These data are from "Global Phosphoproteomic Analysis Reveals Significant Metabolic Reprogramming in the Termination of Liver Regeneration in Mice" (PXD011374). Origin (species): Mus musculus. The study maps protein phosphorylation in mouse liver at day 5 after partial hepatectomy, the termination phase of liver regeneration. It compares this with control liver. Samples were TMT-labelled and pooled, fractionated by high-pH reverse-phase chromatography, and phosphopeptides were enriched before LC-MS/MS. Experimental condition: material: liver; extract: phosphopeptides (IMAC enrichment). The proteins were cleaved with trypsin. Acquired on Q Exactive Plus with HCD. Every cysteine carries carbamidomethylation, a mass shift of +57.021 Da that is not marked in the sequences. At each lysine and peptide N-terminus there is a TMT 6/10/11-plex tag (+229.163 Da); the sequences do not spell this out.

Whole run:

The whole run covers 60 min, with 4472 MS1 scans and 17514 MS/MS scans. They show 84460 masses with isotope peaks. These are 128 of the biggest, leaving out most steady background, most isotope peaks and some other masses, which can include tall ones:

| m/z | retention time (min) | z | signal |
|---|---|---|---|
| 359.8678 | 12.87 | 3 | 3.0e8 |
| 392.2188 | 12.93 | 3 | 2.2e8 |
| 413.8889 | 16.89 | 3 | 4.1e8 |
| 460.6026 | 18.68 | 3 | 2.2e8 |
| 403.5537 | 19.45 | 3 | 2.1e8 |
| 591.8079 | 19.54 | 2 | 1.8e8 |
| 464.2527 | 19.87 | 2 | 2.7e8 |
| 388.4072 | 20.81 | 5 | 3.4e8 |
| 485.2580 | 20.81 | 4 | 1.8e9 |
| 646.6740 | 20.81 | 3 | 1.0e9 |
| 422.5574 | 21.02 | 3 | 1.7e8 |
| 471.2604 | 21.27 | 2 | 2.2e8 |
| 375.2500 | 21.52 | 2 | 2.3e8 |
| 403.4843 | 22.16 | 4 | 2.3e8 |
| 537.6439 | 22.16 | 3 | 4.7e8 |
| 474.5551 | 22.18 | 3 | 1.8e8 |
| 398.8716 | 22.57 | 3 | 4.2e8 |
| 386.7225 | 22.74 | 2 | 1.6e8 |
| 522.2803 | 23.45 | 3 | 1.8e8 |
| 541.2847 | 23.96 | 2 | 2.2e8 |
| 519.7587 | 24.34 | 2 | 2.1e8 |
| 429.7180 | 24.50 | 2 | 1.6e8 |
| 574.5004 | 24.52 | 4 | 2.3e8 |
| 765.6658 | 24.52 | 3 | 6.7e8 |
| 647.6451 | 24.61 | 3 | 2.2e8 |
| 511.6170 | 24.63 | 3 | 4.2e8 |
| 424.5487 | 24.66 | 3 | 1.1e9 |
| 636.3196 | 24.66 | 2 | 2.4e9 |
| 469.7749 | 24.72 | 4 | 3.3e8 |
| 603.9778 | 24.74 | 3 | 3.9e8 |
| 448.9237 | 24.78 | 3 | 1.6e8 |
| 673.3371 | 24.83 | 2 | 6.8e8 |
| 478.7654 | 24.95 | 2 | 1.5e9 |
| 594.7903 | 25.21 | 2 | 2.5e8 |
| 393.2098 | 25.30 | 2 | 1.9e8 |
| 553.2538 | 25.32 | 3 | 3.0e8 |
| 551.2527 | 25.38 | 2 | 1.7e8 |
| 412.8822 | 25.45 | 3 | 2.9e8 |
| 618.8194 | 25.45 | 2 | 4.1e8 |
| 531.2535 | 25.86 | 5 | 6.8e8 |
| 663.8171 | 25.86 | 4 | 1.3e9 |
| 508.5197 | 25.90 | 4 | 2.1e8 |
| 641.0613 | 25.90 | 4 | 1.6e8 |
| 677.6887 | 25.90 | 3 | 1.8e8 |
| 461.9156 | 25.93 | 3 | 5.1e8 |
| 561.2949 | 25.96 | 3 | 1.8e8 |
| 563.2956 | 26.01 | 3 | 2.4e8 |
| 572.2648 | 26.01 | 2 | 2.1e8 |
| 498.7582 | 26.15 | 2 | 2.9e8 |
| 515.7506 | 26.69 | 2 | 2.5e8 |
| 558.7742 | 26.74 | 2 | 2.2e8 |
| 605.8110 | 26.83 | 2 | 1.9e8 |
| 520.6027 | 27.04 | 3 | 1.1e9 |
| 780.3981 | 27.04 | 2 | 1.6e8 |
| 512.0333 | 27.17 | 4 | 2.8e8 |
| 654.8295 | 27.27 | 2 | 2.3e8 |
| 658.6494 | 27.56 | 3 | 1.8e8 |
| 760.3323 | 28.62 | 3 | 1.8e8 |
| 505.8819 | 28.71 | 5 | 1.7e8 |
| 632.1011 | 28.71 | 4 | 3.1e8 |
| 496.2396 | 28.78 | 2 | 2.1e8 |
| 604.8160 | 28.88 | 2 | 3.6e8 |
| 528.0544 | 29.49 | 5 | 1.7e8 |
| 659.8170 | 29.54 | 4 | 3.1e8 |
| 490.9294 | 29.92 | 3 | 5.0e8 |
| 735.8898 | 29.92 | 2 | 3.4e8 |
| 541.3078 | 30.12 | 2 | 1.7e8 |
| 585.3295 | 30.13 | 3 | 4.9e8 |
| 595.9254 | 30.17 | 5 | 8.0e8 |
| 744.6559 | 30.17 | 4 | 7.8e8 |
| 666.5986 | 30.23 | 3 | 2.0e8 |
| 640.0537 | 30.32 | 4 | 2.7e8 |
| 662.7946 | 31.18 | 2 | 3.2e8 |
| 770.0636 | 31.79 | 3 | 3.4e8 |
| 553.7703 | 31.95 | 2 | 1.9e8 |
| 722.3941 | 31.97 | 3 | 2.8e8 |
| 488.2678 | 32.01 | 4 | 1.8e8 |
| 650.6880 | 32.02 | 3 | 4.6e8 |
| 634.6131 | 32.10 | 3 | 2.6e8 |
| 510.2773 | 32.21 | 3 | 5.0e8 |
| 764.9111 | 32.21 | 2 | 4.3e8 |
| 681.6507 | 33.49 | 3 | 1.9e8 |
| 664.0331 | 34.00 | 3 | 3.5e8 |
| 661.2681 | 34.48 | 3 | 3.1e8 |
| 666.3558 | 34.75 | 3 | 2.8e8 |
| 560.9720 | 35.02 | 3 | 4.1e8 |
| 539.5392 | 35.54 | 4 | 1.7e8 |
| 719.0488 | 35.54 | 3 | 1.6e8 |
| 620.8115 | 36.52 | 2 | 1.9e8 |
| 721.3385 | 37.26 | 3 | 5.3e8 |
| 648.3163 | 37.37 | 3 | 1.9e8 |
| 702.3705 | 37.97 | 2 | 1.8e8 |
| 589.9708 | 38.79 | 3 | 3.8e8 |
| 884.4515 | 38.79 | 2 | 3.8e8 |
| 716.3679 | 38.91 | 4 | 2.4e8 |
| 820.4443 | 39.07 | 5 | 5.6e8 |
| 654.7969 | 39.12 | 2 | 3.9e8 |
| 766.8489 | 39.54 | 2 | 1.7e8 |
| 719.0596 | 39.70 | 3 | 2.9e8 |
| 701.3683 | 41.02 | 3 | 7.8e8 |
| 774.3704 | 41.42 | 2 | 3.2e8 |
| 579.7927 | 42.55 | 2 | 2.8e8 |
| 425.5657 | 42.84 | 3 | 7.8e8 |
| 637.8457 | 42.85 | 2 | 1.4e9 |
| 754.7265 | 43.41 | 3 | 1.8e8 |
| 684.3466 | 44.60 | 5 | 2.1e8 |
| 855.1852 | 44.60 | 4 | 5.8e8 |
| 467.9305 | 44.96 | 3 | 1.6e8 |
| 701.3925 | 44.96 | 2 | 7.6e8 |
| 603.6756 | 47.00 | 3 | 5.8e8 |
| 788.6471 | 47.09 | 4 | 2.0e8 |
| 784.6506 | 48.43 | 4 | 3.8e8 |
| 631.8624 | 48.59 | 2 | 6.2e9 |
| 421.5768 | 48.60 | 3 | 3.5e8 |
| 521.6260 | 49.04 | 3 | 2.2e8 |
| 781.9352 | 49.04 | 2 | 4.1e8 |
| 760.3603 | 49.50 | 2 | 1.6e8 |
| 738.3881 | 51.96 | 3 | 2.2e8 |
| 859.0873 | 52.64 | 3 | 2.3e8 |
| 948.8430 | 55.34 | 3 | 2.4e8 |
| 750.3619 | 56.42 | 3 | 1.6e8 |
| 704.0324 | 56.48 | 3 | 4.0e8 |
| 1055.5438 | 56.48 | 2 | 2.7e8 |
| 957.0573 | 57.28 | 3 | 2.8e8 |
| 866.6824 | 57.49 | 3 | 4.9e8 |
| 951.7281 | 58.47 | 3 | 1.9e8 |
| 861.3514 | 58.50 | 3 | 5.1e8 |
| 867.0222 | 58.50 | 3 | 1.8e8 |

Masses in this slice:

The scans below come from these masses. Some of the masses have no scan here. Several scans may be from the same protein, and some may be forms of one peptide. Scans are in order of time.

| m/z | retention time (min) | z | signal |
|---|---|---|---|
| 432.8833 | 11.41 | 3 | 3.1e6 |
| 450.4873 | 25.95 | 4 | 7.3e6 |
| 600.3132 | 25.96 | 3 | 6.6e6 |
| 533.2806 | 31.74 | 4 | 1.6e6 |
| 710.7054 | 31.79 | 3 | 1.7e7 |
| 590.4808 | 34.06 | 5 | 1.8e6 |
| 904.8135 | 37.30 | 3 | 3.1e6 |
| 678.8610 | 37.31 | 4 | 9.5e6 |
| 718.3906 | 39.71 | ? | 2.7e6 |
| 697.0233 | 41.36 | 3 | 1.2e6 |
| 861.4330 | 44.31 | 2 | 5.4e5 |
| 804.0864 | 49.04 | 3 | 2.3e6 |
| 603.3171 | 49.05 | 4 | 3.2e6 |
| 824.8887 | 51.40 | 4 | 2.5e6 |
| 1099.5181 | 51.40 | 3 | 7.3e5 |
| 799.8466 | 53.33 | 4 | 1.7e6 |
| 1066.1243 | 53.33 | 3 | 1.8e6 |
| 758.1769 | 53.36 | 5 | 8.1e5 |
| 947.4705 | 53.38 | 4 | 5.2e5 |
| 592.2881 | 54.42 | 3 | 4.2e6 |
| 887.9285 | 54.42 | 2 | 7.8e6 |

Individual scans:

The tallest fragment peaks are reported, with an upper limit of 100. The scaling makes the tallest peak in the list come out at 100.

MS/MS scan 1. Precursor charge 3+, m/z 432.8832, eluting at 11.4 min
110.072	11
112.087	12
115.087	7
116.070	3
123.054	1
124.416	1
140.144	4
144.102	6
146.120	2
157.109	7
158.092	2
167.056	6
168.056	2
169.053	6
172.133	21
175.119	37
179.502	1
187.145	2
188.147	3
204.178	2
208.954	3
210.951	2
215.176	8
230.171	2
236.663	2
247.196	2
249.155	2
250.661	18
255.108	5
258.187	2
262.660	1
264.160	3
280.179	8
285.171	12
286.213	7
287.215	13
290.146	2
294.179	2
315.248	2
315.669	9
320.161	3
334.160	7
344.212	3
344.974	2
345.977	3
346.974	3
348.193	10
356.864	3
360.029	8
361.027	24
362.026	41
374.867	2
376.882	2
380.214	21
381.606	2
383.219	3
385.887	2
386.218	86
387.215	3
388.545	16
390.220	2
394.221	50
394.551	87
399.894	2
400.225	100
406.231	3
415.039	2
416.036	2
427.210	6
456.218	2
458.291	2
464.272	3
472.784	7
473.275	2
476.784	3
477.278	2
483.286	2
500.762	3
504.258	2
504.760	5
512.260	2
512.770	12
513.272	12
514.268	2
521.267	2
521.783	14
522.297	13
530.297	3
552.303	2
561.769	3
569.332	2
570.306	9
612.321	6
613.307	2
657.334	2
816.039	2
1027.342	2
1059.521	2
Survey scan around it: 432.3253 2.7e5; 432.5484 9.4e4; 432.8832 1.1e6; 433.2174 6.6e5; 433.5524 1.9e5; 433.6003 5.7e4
Fragment assignments:
112.087 imm(R-NH3)
157.109 y1-H2O
158.092 y1-NH3
175.119 y1
230.171 intact tag
250.661 b2 2+
285.171 b3-H3PO4 2+
290.146 y2
315.669 y5 2+
334.160 b3 2+
344.212 b1
400.225 parent-H3PO4 3+
427.210 parent-NH3 3+
456.218 int PSRD
483.286 b2-NH3
504.258 b6 2+
561.769 b7 2+
569.332 b3-H3PO4
612.321 y5-H2O
613.307 y5-NH3
Peptide call: NRS(ph)PSRDR
ID confidence: toss-up
Also possible: none close

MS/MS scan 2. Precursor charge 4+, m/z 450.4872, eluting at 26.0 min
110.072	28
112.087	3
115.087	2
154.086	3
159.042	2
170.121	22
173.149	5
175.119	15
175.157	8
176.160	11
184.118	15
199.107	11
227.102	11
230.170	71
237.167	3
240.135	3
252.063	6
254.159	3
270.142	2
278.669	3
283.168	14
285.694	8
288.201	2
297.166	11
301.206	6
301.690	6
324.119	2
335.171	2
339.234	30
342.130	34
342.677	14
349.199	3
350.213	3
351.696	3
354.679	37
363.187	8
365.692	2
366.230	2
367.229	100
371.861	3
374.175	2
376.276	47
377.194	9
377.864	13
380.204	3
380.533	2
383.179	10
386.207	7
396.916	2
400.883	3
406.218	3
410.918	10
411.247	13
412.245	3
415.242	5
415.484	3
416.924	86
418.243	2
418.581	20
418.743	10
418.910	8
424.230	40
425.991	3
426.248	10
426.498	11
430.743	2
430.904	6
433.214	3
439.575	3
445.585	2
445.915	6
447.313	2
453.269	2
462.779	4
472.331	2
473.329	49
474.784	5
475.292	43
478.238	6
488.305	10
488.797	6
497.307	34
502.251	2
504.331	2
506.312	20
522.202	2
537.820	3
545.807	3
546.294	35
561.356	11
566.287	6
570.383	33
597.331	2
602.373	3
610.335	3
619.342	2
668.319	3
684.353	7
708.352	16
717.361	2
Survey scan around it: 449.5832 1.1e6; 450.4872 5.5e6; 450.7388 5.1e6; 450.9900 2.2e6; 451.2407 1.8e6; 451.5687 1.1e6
Fragment assignments:
110.072 imm(H)
112.087 imm(R-NH3)
184.118 b1 2+
230.170 intact tag
237.167 y2 2+
285.694 y3 2+
297.166 b3 2+
324.119 int PED-H2O
339.234 a1
342.130 int PED
354.679 b4 2+
367.229 b1
376.276 y1
425.991 parent-H3PO4 4+
473.329 y2
478.238 y10 3+
497.307 y7-H3PO4 2+
546.294 y7 2+
566.287 b8-H3PO4 2+
570.383 y3
619.342 y9-H3PO4 2+
708.352 b4
Peptide call: HPEDPRTS(ph)PPK
ID confidence: very likely
Also possible: HPEDPRT(ph)SPPK (long shot)
The site of the modification is ambiguous.

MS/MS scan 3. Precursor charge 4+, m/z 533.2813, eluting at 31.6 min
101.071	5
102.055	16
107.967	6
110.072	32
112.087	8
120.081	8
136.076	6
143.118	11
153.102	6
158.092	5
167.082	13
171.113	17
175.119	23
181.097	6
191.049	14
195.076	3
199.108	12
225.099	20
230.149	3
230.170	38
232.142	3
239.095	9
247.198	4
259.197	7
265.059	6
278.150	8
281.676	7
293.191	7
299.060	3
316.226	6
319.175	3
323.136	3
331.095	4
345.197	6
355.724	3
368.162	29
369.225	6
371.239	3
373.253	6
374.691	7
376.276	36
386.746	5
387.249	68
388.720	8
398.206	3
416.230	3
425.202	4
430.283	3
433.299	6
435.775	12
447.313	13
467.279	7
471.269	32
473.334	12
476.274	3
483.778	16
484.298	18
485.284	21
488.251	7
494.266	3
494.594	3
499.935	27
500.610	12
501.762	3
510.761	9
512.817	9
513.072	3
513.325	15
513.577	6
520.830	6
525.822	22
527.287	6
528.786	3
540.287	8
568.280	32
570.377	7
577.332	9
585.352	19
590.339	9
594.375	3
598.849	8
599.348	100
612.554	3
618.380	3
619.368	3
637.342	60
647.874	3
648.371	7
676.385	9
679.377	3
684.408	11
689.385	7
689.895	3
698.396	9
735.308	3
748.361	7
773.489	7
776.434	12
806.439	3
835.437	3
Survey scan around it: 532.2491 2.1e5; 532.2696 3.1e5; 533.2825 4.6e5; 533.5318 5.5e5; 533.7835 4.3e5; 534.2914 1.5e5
Fragment assignments:
101.071 imm(Q)
102.055 imm(E)
112.087 imm(R-NH3)
158.092 y1-NH3
175.119 y1
230.170 intact tag
319.175 y6-H3PO4 2+
345.197 b1
368.162 y6 2+
387.249 b3 2+
416.230 b2
425.202 int PPTE
435.775 b4 2+
471.269 y4
484.298 b5 2+
525.822 b6-H2O 2+
528.786 parent-H2O 4+
540.287 y5-H3PO4
590.339 b7-H2O 2+
599.348 b7 2+
637.342 y6-H3PO4
647.874 b8 2+
689.385 b9-H2O 2+
689.895 b9-NH3 2+
698.396 b9 2+
735.308 y6
773.489 b3
835.437 y8-H3PO4
Peptide call: DAKPPTEPTPS(ph)PQAR
ID confidence: near certain
Also possible: none close

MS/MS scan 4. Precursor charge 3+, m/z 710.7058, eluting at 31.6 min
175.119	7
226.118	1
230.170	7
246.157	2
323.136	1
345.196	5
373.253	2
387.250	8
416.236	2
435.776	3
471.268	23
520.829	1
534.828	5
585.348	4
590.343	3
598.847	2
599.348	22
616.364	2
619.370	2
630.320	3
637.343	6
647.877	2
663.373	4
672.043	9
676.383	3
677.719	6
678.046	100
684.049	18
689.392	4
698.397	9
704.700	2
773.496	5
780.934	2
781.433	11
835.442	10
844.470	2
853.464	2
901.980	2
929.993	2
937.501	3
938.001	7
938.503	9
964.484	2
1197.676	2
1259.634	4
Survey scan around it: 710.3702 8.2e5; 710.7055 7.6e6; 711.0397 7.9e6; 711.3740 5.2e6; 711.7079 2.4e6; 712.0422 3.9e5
Same neutral mass as scan 3, in a different charge state and at about the same time. Shared peaks include that scan's b3, b3 2+, b4 2+, b7 2+, b8 2+, b9 2+, y1 and y4.
Fragment assignments:
175.119 y1
226.118 int PQ
230.170 intact tag
246.157 y2
345.196 b1
387.250 b3 2+
416.236 b2
435.776 b4 2+
471.268 y4
534.828 b6 2+
590.343 b7-H2O 2+
599.348 b7 2+
630.320 y12-H3PO4 2+
637.343 y6-H3PO4
647.877 b8 2+
678.046 parent-H3PO4 3+
689.392 b9-H2O 2+
698.397 b9 2+
704.700 parent-H2O 3+
773.496 b3
781.433 b11-H3PO4 2+
835.442 y8-H3PO4
844.470 y14-H3PO4 2+
964.484 y9-H3PO4
1197.676 b7
1259.634 y12-H3PO4
Peptide call: DAKPPTEPTPS(ph)PQAR
ID confidence: very likely
Also possible: DAKPPTEPT(ph)PSPQAR (long shot)
The site of the modification is ambiguous.

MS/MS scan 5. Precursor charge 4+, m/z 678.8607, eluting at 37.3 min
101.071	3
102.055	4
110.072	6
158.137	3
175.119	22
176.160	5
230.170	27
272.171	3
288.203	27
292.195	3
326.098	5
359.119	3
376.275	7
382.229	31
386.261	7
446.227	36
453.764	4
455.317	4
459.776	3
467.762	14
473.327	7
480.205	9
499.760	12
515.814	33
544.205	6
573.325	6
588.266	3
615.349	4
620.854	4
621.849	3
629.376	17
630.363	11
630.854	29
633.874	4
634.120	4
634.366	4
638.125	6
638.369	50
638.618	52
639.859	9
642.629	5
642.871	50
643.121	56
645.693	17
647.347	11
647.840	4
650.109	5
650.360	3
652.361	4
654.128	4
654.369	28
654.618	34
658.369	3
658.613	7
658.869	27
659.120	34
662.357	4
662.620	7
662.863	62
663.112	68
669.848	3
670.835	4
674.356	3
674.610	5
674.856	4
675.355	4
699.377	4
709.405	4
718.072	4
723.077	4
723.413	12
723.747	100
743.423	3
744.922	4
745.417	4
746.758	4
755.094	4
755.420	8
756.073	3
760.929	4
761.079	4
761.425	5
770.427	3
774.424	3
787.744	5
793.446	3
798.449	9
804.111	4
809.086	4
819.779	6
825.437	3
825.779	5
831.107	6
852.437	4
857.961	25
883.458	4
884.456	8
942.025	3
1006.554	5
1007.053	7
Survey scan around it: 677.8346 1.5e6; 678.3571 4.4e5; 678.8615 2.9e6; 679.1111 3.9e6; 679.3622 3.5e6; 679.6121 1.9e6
Fragment assignments:
101.071 imm(Q)
102.055 imm(E)
175.119 y1
230.170 intact tag
288.203 y2
446.227 b2-H3PO4
480.205 b2-CH4SO
499.760 b4 2+
515.814 y6 2+
544.205 b2
573.325 y7 2+
654.369 parent-H3PO4 4+
654.618 parent-H3PO4 4+ 13C
662.863 parent-CH4SO 4+
663.112 parent-CH4SO 4+ 13C
674.356 parent-H2O 4+
674.610 parent-NH3 4+
674.856 parent-NH3 4+ 13C
723.747 y14 3+
743.423 int QKQE
809.086 b14 3+
857.961 y12 2+
Peptide call: M(ox)S(ph)PKPELTEDQKQEIR
ID confidence: very likely
Also possible: none close

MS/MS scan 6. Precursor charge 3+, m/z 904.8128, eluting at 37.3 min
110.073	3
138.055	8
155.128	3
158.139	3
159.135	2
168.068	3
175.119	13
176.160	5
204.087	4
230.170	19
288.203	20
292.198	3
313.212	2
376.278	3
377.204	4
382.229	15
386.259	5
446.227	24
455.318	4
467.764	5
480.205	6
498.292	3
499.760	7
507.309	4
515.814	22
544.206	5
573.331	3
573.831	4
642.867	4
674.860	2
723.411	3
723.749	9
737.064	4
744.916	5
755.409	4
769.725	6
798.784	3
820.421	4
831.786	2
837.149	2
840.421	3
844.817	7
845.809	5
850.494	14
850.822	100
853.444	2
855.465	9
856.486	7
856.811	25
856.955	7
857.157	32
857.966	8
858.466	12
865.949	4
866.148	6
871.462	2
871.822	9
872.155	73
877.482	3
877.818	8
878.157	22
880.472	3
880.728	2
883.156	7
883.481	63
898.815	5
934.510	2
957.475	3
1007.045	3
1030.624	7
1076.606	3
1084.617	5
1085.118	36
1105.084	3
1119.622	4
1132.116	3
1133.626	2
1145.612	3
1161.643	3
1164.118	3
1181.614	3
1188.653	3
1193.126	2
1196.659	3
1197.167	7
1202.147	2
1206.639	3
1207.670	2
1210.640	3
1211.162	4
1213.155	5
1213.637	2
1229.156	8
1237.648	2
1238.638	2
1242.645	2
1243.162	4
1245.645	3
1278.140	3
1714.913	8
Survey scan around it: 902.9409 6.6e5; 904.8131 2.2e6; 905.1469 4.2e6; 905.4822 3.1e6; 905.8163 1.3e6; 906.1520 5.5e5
Same neutral mass as scan 5, in a different charge state and at about the same time. The peaks in common include that scan's b2, b4 2+, y1, y2, y6 2+, y7 2+, y12 2+ and y14 3+.
Fragment assignments:
175.119 y1
230.170 intact tag
288.203 y2
377.204 b1
446.227 b2-H3PO4
480.205 b2-CH4SO
499.760 b4 2+
507.309 y6-NH3 2+
515.814 y6 2+
544.206 b2
573.331 y7 2+
573.831 y7 2+ 13C
723.749 y14 3+
744.916 y10 2+
856.955 b11-H3PO4 2+
857.966 y12 2+
858.466 y12 2+ 13C
872.155 parent-H3PO4 3+
883.481 parent-CH4SO 3+
898.815 parent-H2O 3+
1030.624 y6
1076.606 y14-NH3 2+
1085.118 y14 2+
1119.622 y15-H3PO4 2+
1164.118 b14-H3PO4 2+
1714.913 y12
Peptide call: M(ox)S(ph)PKPELTEDQKQEIR
ID confidence: near certain
Also possible: none close

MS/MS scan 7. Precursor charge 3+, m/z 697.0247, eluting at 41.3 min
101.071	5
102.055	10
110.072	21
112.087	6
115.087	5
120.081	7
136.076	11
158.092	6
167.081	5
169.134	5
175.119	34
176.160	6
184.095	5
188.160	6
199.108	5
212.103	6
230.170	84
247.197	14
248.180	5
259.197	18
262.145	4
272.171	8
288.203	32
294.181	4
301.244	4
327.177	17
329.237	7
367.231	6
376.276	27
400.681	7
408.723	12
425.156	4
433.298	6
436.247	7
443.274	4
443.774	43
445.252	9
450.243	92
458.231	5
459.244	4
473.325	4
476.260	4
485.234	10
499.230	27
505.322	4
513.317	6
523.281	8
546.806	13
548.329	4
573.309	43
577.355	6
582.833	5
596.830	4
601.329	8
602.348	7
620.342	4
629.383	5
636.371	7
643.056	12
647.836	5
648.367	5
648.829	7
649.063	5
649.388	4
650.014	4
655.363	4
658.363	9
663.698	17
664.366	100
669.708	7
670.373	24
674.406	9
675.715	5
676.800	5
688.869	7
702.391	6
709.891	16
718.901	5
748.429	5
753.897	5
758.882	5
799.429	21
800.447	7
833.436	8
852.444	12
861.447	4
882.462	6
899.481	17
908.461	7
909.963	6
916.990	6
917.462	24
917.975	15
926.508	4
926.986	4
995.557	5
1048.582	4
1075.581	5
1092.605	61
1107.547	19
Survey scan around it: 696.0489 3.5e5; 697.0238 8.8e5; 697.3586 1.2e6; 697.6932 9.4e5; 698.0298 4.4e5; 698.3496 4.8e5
Fragment assignments:
102.055 imm(E)
112.087 imm(R-NH3)
158.092 y1-NH3
175.119 y1
199.108 int PT
230.170 intact tag
288.203 y2
294.181 int PPV
301.244 a1
329.237 b1
408.723 b5 2+
425.156 int SRT(ph)
450.243 b6-H3PO4 2+
499.230 b6 2+
546.806 y10 2+
573.309 b3
596.830 b9-H3PO4 2+
601.329 y5
664.366 parent-H3PO4 3+
709.891 y13-H3PO4 2+
758.882 y13 2+
799.429 y7
852.444 b14-H3PO4 2+
899.481 b6-H3PO4
995.557 y9
1075.581 y10-NH3
1092.605 y10
Peptide call: VEDSRT(ph)PPVPTPSEIR
ID confidence: very likely
Also possible: none close

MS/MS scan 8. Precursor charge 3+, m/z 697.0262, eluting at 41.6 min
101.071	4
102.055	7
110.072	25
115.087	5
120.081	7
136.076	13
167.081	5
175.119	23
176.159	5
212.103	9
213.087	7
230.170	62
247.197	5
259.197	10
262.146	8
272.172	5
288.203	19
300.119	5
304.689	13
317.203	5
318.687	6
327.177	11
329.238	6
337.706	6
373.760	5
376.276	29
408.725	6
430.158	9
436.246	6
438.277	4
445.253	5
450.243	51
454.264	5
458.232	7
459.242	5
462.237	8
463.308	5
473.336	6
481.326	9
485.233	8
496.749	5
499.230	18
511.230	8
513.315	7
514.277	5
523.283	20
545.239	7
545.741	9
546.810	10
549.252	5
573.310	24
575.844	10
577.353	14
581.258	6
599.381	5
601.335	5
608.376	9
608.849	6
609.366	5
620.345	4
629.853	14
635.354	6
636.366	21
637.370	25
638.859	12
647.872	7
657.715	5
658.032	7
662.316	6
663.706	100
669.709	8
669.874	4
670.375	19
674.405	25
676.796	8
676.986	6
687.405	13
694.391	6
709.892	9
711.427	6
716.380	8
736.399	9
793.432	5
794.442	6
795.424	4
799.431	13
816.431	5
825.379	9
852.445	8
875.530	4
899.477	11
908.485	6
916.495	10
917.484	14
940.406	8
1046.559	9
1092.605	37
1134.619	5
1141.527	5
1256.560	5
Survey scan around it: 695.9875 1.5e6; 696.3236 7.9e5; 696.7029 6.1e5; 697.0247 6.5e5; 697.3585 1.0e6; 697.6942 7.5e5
The same precursor as scan 7 and at about the same time. Shared peaks include that scan's b5 2+, b6 2+, y1, y2, y5, y7, y10 and y10 2+.
Fragment assignments:
102.055 imm(E)
175.119 y1
230.170 intact tag
288.203 y2
329.238 b1
408.725 b5 2+
450.243 b6-H3PO4 2+
499.230 b6 2+
546.810 y10 2+
573.310 b3
601.335 y5
709.892 y13-H3PO4 2+
799.431 y7
816.431 b5
852.445 b14-H3PO4 2+
899.477 b6-H3PO4
1092.605 y10
Peptide call: VEDSRT(ph)PPVPTPSEIR
ID confidence: near certain
Also possible: none close

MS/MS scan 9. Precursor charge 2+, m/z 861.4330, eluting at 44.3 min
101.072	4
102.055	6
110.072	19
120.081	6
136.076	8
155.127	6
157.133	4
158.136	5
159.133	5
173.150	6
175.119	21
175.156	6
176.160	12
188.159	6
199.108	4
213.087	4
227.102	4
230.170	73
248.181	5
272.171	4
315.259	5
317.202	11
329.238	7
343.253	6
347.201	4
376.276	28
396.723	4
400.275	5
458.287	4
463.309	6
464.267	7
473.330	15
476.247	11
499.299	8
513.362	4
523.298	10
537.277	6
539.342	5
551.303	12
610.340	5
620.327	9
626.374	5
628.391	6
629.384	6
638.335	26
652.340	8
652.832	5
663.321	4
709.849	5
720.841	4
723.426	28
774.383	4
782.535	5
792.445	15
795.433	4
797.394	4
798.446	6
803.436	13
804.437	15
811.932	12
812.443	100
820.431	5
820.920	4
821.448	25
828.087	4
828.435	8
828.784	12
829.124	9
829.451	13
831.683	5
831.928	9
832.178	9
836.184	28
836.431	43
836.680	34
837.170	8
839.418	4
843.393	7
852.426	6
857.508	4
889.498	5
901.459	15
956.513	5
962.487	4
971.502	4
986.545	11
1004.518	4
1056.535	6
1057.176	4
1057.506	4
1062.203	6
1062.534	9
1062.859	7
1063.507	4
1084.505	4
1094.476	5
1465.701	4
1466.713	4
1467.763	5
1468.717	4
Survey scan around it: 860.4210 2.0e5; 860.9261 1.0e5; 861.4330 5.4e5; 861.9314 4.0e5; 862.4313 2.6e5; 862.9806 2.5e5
Fragment assignments:
120.081 imm(F)
136.076 imm(Y)
230.170 intact tag
317.202 b1
376.276 y1
396.723 y5-H3PO4 2+
464.267 b2
539.342 y2
551.303 b3
610.340 a4
620.327 b4-H2O
626.374 y3
638.335 b4
723.426 y4
792.445 y5-H3PO4
812.443 parent-H3PO4 2+
852.426 parent-H2O 2+
889.498 y6-H3PO4
901.459 b7-H3PO4
986.545 y7-H3PO4
Peptide call: SFSSPPS(ph)PSYK
ID confidence: near certain
Also possible: none close

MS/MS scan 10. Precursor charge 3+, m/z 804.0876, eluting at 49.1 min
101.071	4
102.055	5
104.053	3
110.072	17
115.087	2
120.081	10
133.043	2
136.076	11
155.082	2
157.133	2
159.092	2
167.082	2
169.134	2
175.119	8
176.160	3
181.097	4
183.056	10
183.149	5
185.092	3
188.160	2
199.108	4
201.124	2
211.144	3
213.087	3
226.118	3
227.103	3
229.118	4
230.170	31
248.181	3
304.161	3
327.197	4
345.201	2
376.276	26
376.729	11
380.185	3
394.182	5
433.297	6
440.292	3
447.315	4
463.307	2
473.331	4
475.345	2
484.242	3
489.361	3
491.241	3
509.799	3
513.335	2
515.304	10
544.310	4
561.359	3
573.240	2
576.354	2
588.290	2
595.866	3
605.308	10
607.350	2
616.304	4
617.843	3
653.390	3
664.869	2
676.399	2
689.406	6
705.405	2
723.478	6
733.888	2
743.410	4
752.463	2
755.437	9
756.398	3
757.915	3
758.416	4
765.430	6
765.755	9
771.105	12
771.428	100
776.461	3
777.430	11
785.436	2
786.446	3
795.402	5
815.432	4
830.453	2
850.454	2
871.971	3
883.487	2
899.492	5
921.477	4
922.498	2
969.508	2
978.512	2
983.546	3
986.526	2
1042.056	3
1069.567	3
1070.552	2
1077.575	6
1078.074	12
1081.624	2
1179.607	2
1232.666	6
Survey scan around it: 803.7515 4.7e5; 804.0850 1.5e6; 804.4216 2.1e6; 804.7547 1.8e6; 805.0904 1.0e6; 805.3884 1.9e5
Fragment assignments:
102.055 imm(E)
110.072 imm(H)
136.076 imm(Y)
230.170 intact tag
376.276 y1
440.292 y5 2+
513.335 y2
515.304 b3
561.359 y7 2+
595.866 y8-H3PO4 2+
723.478 y4
743.410 b5
771.428 parent-H3PO4 3+
785.436 y11-H3PO4 2+
795.402 b12-H3PO4 2+
830.453 b6
899.492 y13-H3PO4 2+
Peptide call: GLDVESYES(ph)LERPLHK
ID confidence: near certain
Also possible: none close

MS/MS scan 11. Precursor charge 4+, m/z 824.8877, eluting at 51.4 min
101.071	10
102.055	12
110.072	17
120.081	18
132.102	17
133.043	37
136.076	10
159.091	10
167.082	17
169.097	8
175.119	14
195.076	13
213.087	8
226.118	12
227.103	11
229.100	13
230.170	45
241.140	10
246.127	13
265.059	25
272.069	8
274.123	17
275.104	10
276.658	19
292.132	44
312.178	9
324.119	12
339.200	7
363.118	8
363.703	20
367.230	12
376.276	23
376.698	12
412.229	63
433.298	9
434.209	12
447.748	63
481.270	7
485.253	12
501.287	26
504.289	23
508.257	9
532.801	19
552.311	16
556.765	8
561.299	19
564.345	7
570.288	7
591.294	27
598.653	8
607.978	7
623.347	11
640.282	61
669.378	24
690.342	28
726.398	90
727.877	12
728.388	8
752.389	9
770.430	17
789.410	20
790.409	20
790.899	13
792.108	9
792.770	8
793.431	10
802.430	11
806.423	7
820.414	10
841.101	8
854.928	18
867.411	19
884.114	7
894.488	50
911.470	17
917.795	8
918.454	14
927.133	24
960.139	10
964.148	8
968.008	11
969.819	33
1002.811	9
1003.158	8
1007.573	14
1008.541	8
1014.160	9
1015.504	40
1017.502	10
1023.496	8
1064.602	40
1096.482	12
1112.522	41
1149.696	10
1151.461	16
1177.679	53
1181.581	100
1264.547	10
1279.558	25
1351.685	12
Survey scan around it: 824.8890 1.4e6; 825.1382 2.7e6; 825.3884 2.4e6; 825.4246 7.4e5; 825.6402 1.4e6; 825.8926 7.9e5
Fragment assignments:
101.071 imm(Q)
102.055 imm(E)
110.072 imm(H)
132.102 y1
133.043 imm(C(cam))
159.091 imm(W)
230.170 intact tag
241.140 b3 2+
274.123 y2-H2O
276.658 b4 2+
292.132 y2
312.178 b5 2+
367.230 b1
376.698 b6 2+
434.209 b7 2+
481.270 b3
485.253 b11 3+
552.311 b4
623.347 b5
752.389 b6
820.414 b12 2+
854.928 b13-H3PO4 2+
867.411 b7
911.470 b14-H3PO4 2+
968.008 b15-H3PO4 2+
1096.482 b10
1151.461 y9
1264.547 y10
Peptide call: HGGAAEDGGDKWS(ph)LLLSDRDEEQCI
ID confidence: near certain
Also possible: none close

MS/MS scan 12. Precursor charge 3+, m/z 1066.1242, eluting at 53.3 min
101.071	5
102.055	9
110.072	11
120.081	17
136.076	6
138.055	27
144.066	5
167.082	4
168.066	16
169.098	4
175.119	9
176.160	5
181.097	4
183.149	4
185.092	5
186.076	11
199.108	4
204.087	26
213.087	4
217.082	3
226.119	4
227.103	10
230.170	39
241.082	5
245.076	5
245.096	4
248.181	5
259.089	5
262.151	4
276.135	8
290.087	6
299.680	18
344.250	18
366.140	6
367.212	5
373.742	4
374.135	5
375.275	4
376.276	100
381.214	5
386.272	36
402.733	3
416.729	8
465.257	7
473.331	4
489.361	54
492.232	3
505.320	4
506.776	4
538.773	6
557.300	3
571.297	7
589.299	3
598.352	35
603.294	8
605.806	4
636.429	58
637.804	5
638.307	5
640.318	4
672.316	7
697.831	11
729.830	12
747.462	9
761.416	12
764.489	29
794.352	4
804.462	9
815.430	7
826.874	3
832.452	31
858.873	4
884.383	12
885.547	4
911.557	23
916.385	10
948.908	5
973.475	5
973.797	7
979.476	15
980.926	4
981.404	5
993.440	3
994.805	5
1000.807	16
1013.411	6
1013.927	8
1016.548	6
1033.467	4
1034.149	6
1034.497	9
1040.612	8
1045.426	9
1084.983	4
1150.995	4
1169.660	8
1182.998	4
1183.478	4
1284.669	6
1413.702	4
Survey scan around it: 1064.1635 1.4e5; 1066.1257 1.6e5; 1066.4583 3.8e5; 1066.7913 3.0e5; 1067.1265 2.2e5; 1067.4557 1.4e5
Fragment assignments:
101.071 imm(Q)
102.055 imm(E)
120.081 imm(F)
136.076 imm(Y)
169.098 int AP
185.092 int PD-CO
213.087 int PD
217.082 int DE-CO
230.170 intact tag
245.076 int DE
245.096 int PM(ox)
276.135 int FQ
299.680 b3 2+
376.276 y1
381.214 b4 2+
386.272 b1
416.729 b5 2+
465.257 b6 2+
489.361 y2
538.773 b7 2+
598.352 b3
603.294 b8 2+
636.429 y3
637.804 b9-H3PO4 2+
638.307 b9-H3PO4 2+ 13C
747.462 y4-NH3
761.416 b4
764.489 y4
804.462 a5
815.430 b5-NH3
832.452 b5
911.557 y5
1033.467 parent-H3PO4 3+
1284.669 y8
1413.702 y9
Peptide call: RPDYAPM(ox)ES(ph)S(ph)DEEDEEFQFIK
ID confidence: near certain
Also possible: none close

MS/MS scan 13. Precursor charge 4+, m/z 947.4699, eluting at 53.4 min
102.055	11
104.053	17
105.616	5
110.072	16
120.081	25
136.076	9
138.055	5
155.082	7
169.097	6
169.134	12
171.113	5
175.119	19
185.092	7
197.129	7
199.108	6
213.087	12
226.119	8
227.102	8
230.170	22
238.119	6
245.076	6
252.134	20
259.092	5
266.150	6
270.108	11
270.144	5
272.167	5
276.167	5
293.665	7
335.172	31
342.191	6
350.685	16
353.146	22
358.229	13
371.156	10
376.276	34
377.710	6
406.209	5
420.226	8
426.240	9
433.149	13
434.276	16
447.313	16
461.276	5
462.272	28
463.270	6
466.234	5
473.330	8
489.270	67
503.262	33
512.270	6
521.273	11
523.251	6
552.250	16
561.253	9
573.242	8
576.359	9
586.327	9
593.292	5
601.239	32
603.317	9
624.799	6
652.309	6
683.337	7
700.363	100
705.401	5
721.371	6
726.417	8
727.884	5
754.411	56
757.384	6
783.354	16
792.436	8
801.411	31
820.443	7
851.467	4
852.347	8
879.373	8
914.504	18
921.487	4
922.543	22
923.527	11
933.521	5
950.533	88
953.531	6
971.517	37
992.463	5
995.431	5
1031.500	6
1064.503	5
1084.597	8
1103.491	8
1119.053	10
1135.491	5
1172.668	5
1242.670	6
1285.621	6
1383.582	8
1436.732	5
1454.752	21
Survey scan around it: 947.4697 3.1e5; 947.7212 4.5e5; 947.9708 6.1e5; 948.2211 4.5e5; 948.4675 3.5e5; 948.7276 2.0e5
Fragment assignments:
102.055 imm(E)
104.053 imm(M)
155.082 int PG
169.097 int PA
169.134 int PV-CO
171.113 int LG
175.119 y1
185.092 int PD-CO
197.129 int PV
199.108 int TP
213.087 int PD
226.119 int GPA
230.170 intact tag
252.134 int PPG
266.150 int PPA
270.108 int PDG
270.144 int PAT
350.685 y6 2+
358.229 b2
371.156 int PDGT
420.226 int PAPPG
433.149 int PPGT(ph)
461.276 a3
462.272 int PPAPV
489.270 b3
521.273 int PPGPAT
586.327 b4
601.239 int PPGT(ph)PA
683.337 y6-NH3
700.363 y6
726.417 a6
727.884 y14 2+
754.411 b6
801.411 y7
851.467 b7
914.504 y8
922.543 a8
950.533 b8
971.517 y9
1084.597 y10
1119.053 y22 2+
1242.670 y12
1436.732 y14-H2O
1454.752 y14
Peptide call: GAMPPAPVPPGT(ph)PAPPGPATMMPDGTLGLTPPTTER
ID confidence: very likely
Also possible: none close

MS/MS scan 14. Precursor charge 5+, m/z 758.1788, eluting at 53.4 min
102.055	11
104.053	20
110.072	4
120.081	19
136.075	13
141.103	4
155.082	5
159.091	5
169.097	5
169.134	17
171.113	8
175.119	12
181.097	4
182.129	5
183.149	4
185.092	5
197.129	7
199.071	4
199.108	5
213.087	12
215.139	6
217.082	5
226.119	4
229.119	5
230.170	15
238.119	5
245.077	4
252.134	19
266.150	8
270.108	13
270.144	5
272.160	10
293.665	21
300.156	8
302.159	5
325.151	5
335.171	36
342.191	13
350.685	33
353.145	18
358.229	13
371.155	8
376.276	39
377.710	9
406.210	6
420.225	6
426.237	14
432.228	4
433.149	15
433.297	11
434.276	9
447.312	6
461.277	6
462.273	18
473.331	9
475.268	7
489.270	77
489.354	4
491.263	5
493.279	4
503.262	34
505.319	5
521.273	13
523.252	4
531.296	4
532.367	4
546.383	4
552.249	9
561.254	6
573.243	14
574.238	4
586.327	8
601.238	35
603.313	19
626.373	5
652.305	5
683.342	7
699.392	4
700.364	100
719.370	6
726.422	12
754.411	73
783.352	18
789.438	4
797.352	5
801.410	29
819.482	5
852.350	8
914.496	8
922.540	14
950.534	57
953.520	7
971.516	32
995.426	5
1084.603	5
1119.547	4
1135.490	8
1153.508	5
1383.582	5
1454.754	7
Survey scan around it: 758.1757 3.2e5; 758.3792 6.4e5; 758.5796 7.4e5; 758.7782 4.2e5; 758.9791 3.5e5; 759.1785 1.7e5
The same neutral mass as scan 13, in a different charge state and at about the same time. Recurring here: scan 13's y1, y6, y6 2+, y7, y8, y9, y10 and y14.
Fragment assignments:
102.055 imm(E)
104.053 imm(M)
141.103 int PA-CO
155.082 int PG
169.097 int PA
169.134 int PV-CO
171.113 int LG
175.119 y1
181.097 int TP-H2O
185.092 int PD-CO
197.129 int PV
199.108 int TP
213.087 int PD
215.139 int TL
226.119 int GPA
230.170 intact tag
252.134 int PPG
266.150 int PPA
270.108 int PDG
270.144 int PAT
272.160 int GTL
300.156 int PTT
302.159 y5 2+
350.685 y6 2+
358.229 b2
371.155 int PDGT
420.225 int PAPPG
433.149 int PPGT(ph)
461.277 a3
462.273 int PPAPV
489.270 b3
521.273 int PPGPAT
586.327 b4
601.238 int PPGT(ph)PA
603.313 y5
683.342 y6-NH3
700.364 y6
719.370 y14-NH3 2+
726.422 a6
754.411 b6
801.410 y7
914.496 y8
922.540 a8
950.534 b8
971.516 y9
1084.603 y10
1454.754 y14
Peptide call: GAMPPAPVPPGT(ph)PAPPGPATMMPDGTLGLTPPTTER
ID confidence: very likely
Also possible: GAMPPAPVPPGTPAPPGPAT(ph)MMPDGTLGLTPPTTER (long shot)
The site of the modification is ambiguous.

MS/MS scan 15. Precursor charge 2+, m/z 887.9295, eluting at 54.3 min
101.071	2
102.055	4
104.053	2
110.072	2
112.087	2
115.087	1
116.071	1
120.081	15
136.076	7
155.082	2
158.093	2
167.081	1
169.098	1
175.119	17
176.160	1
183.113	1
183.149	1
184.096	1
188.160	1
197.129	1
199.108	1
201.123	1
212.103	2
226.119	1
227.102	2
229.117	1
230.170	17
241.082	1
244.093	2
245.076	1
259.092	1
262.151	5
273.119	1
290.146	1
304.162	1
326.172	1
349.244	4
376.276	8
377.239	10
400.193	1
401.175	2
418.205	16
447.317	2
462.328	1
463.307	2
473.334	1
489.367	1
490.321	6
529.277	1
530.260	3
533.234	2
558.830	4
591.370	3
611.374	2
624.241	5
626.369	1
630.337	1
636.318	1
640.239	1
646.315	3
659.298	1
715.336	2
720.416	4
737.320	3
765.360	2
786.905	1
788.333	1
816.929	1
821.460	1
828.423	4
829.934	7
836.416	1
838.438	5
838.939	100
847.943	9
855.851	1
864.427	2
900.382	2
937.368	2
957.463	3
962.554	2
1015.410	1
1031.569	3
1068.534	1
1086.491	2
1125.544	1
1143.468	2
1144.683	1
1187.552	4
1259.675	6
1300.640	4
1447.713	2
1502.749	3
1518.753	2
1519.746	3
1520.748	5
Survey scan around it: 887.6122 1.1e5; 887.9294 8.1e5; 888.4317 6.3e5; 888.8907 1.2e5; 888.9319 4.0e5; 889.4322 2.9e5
Fragment assignments:
101.071 imm(Q)
102.055 imm(E)
112.087 imm(R-NH3)
120.081 imm(F)
158.093 y1-NH3
175.119 y1
201.123 int LD-CO
229.117 int LD
230.170 intact tag
241.082 int EE-H2O
244.093 int DQ
259.092 int EE
273.119 y2-NH3
290.146 y2
349.244 a1
377.239 b1
400.193 y3-H2O
401.175 y3-NH3
418.205 y3
462.328 a2
490.321 b2
533.234 y4
591.370 b3
646.315 y5
715.336 y6-H3PO4
720.416 b4
828.423 y7-H3PO4
838.939 parent-H3PO4 2+
957.463 y8-H3PO4
1031.569 b7-H3PO4
1187.552 y10-H3PO4
1259.675 b9-H3PO4
1300.640 y11-H3PO4
1502.749 b11-H3PO4
Peptide call: FLTEELS(ph)LDQDR
ID confidence: near certain
Also possible: none close

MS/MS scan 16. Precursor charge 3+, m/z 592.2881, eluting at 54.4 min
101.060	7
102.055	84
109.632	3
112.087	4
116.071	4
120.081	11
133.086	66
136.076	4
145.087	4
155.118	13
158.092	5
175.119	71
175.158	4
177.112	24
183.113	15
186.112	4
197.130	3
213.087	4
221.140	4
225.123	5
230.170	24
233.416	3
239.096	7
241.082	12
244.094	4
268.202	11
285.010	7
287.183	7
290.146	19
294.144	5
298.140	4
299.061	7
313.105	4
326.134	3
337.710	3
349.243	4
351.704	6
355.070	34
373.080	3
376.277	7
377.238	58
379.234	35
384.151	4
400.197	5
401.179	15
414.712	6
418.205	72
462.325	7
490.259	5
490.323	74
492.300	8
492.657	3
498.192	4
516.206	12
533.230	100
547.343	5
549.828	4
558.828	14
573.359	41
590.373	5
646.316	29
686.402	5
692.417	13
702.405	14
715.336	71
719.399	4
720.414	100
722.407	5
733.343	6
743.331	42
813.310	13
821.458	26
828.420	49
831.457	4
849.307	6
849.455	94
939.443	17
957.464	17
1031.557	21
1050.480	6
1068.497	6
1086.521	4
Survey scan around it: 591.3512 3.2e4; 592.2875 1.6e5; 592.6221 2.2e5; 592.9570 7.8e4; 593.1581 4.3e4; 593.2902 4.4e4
Same neutral mass as scan 15, at another charge and at about the same time. The peaks in common include that scan's b1, b2, b4, y1, y2, y3, y4 and y5.
Fragment assignments:
102.055 imm(E)
112.087 imm(R-NH3)
120.081 imm(F)
158.092 y1-NH3
175.119 y1
230.170 intact tag
244.094 int DQ
290.146 y2
349.243 a1
377.238 b1
400.197 y3-H2O
401.179 y3-NH3
414.712 y7-H3PO4 2+
418.205 y3
462.325 a2
490.323 b2
516.206 y4-NH3
533.230 y4
573.359 b3-H2O
646.316 y5
692.417 a4
702.405 b4-H2O
715.336 y6-H3PO4
720.414 b4
813.310 y6
821.458 a5
828.420 y7-H3PO4
849.455 b5
957.464 y8-H3PO4
1031.557 b7-H3PO4
Peptide call: FLTEELS(ph)LDQDR
ID confidence: near certain
Also possible: none close

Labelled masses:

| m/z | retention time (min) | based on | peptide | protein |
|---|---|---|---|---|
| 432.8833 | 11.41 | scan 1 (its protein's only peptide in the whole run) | NRS(ph)PSRDR (uncertain) | Pnisr, if the peptide is right (rests on one peptide) |
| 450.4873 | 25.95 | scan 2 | HPEDPRTS(ph)PPK (site uncertain) | Uncharacterized protein C6orf132 homolog (Q91Z58) |
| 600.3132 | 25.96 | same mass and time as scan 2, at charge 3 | HPEDPRTS(ph)PPK (site uncertain) | Uncharacterized protein C6orf132 homolog (Q91Z58) |
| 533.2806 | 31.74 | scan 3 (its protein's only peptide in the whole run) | DAKPPTEPTPS(ph)PQAR | P2ry2 (rests on one peptide) |
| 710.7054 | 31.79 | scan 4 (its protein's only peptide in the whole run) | DAKPPTEPTPS(ph)PQAR (site uncertain) | P2ry2 (rests on one peptide) |
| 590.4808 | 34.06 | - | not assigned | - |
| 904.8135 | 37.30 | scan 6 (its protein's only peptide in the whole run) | M(ox)S(ph)PKPELTEDQKQEIR | Cetn2 (rests on one peptide) |
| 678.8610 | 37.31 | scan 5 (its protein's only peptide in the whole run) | M(ox)S(ph)PKPELTEDQKQEIR | Cetn2 (rests on one peptide) |
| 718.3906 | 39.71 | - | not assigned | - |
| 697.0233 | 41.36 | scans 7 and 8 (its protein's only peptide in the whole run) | VEDSRT(ph)PPVPTPSEIR | Nop2 (rests on one peptide) |
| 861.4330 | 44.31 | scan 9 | SFSSPPS(ph)PSYK | Uncharacterized protein C6orf132 homolog (Q91Z58) |
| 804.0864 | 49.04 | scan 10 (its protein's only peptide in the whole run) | GLDVESYES(ph)LERPLHK | Peak1 (rests on one peptide) |
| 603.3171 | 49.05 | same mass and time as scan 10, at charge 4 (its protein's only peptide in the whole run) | GLDVESYES(ph)LERPLHK | Peak1 (rests on one peptide) |
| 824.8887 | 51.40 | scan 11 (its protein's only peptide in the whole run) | HGGAAEDGGDKWS(ph)LLLSDRDEEQCI | Atp7b (rests on one peptide) |
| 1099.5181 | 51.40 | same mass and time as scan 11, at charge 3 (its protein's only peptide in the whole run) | HGGAAEDGGDKWS(ph)LLLSDRDEEQCI | Atp7b (rests on one peptide) |
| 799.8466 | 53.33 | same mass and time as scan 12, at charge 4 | RPDYAPM(ox)ES(ph)S(ph)DEEDEEFQFIK | Mfap1a |
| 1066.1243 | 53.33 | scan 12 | RPDYAPM(ox)ES(ph)S(ph)DEEDEEFQFIK | Mfap1a |
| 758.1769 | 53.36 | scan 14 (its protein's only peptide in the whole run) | GAMPPAPVPPGT(ph)PAPPGPATMMPDGTLGLTPPTTER (site uncertain) | Nono (rests on one peptide) |
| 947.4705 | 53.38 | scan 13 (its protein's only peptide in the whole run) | GAMPPAPVPPGT(ph)PAPPGPATMMPDGTLGLTPPTTER | Nono (rests on one peptide) |
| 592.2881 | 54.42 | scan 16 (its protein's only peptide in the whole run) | FLTEELS(ph)LDQDR | Ddt (rests on one peptide) |
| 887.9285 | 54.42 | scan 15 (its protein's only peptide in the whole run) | FLTEELS(ph)LDQDR | Ddt (rests on one peptide) |

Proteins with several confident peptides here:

- Scans 2 and 9: 2 peptides of Uncharacterized protein C6orf132 homolog (Q91Z58). These scans cover residues 263-273 and 978-988 of its 1206 residues.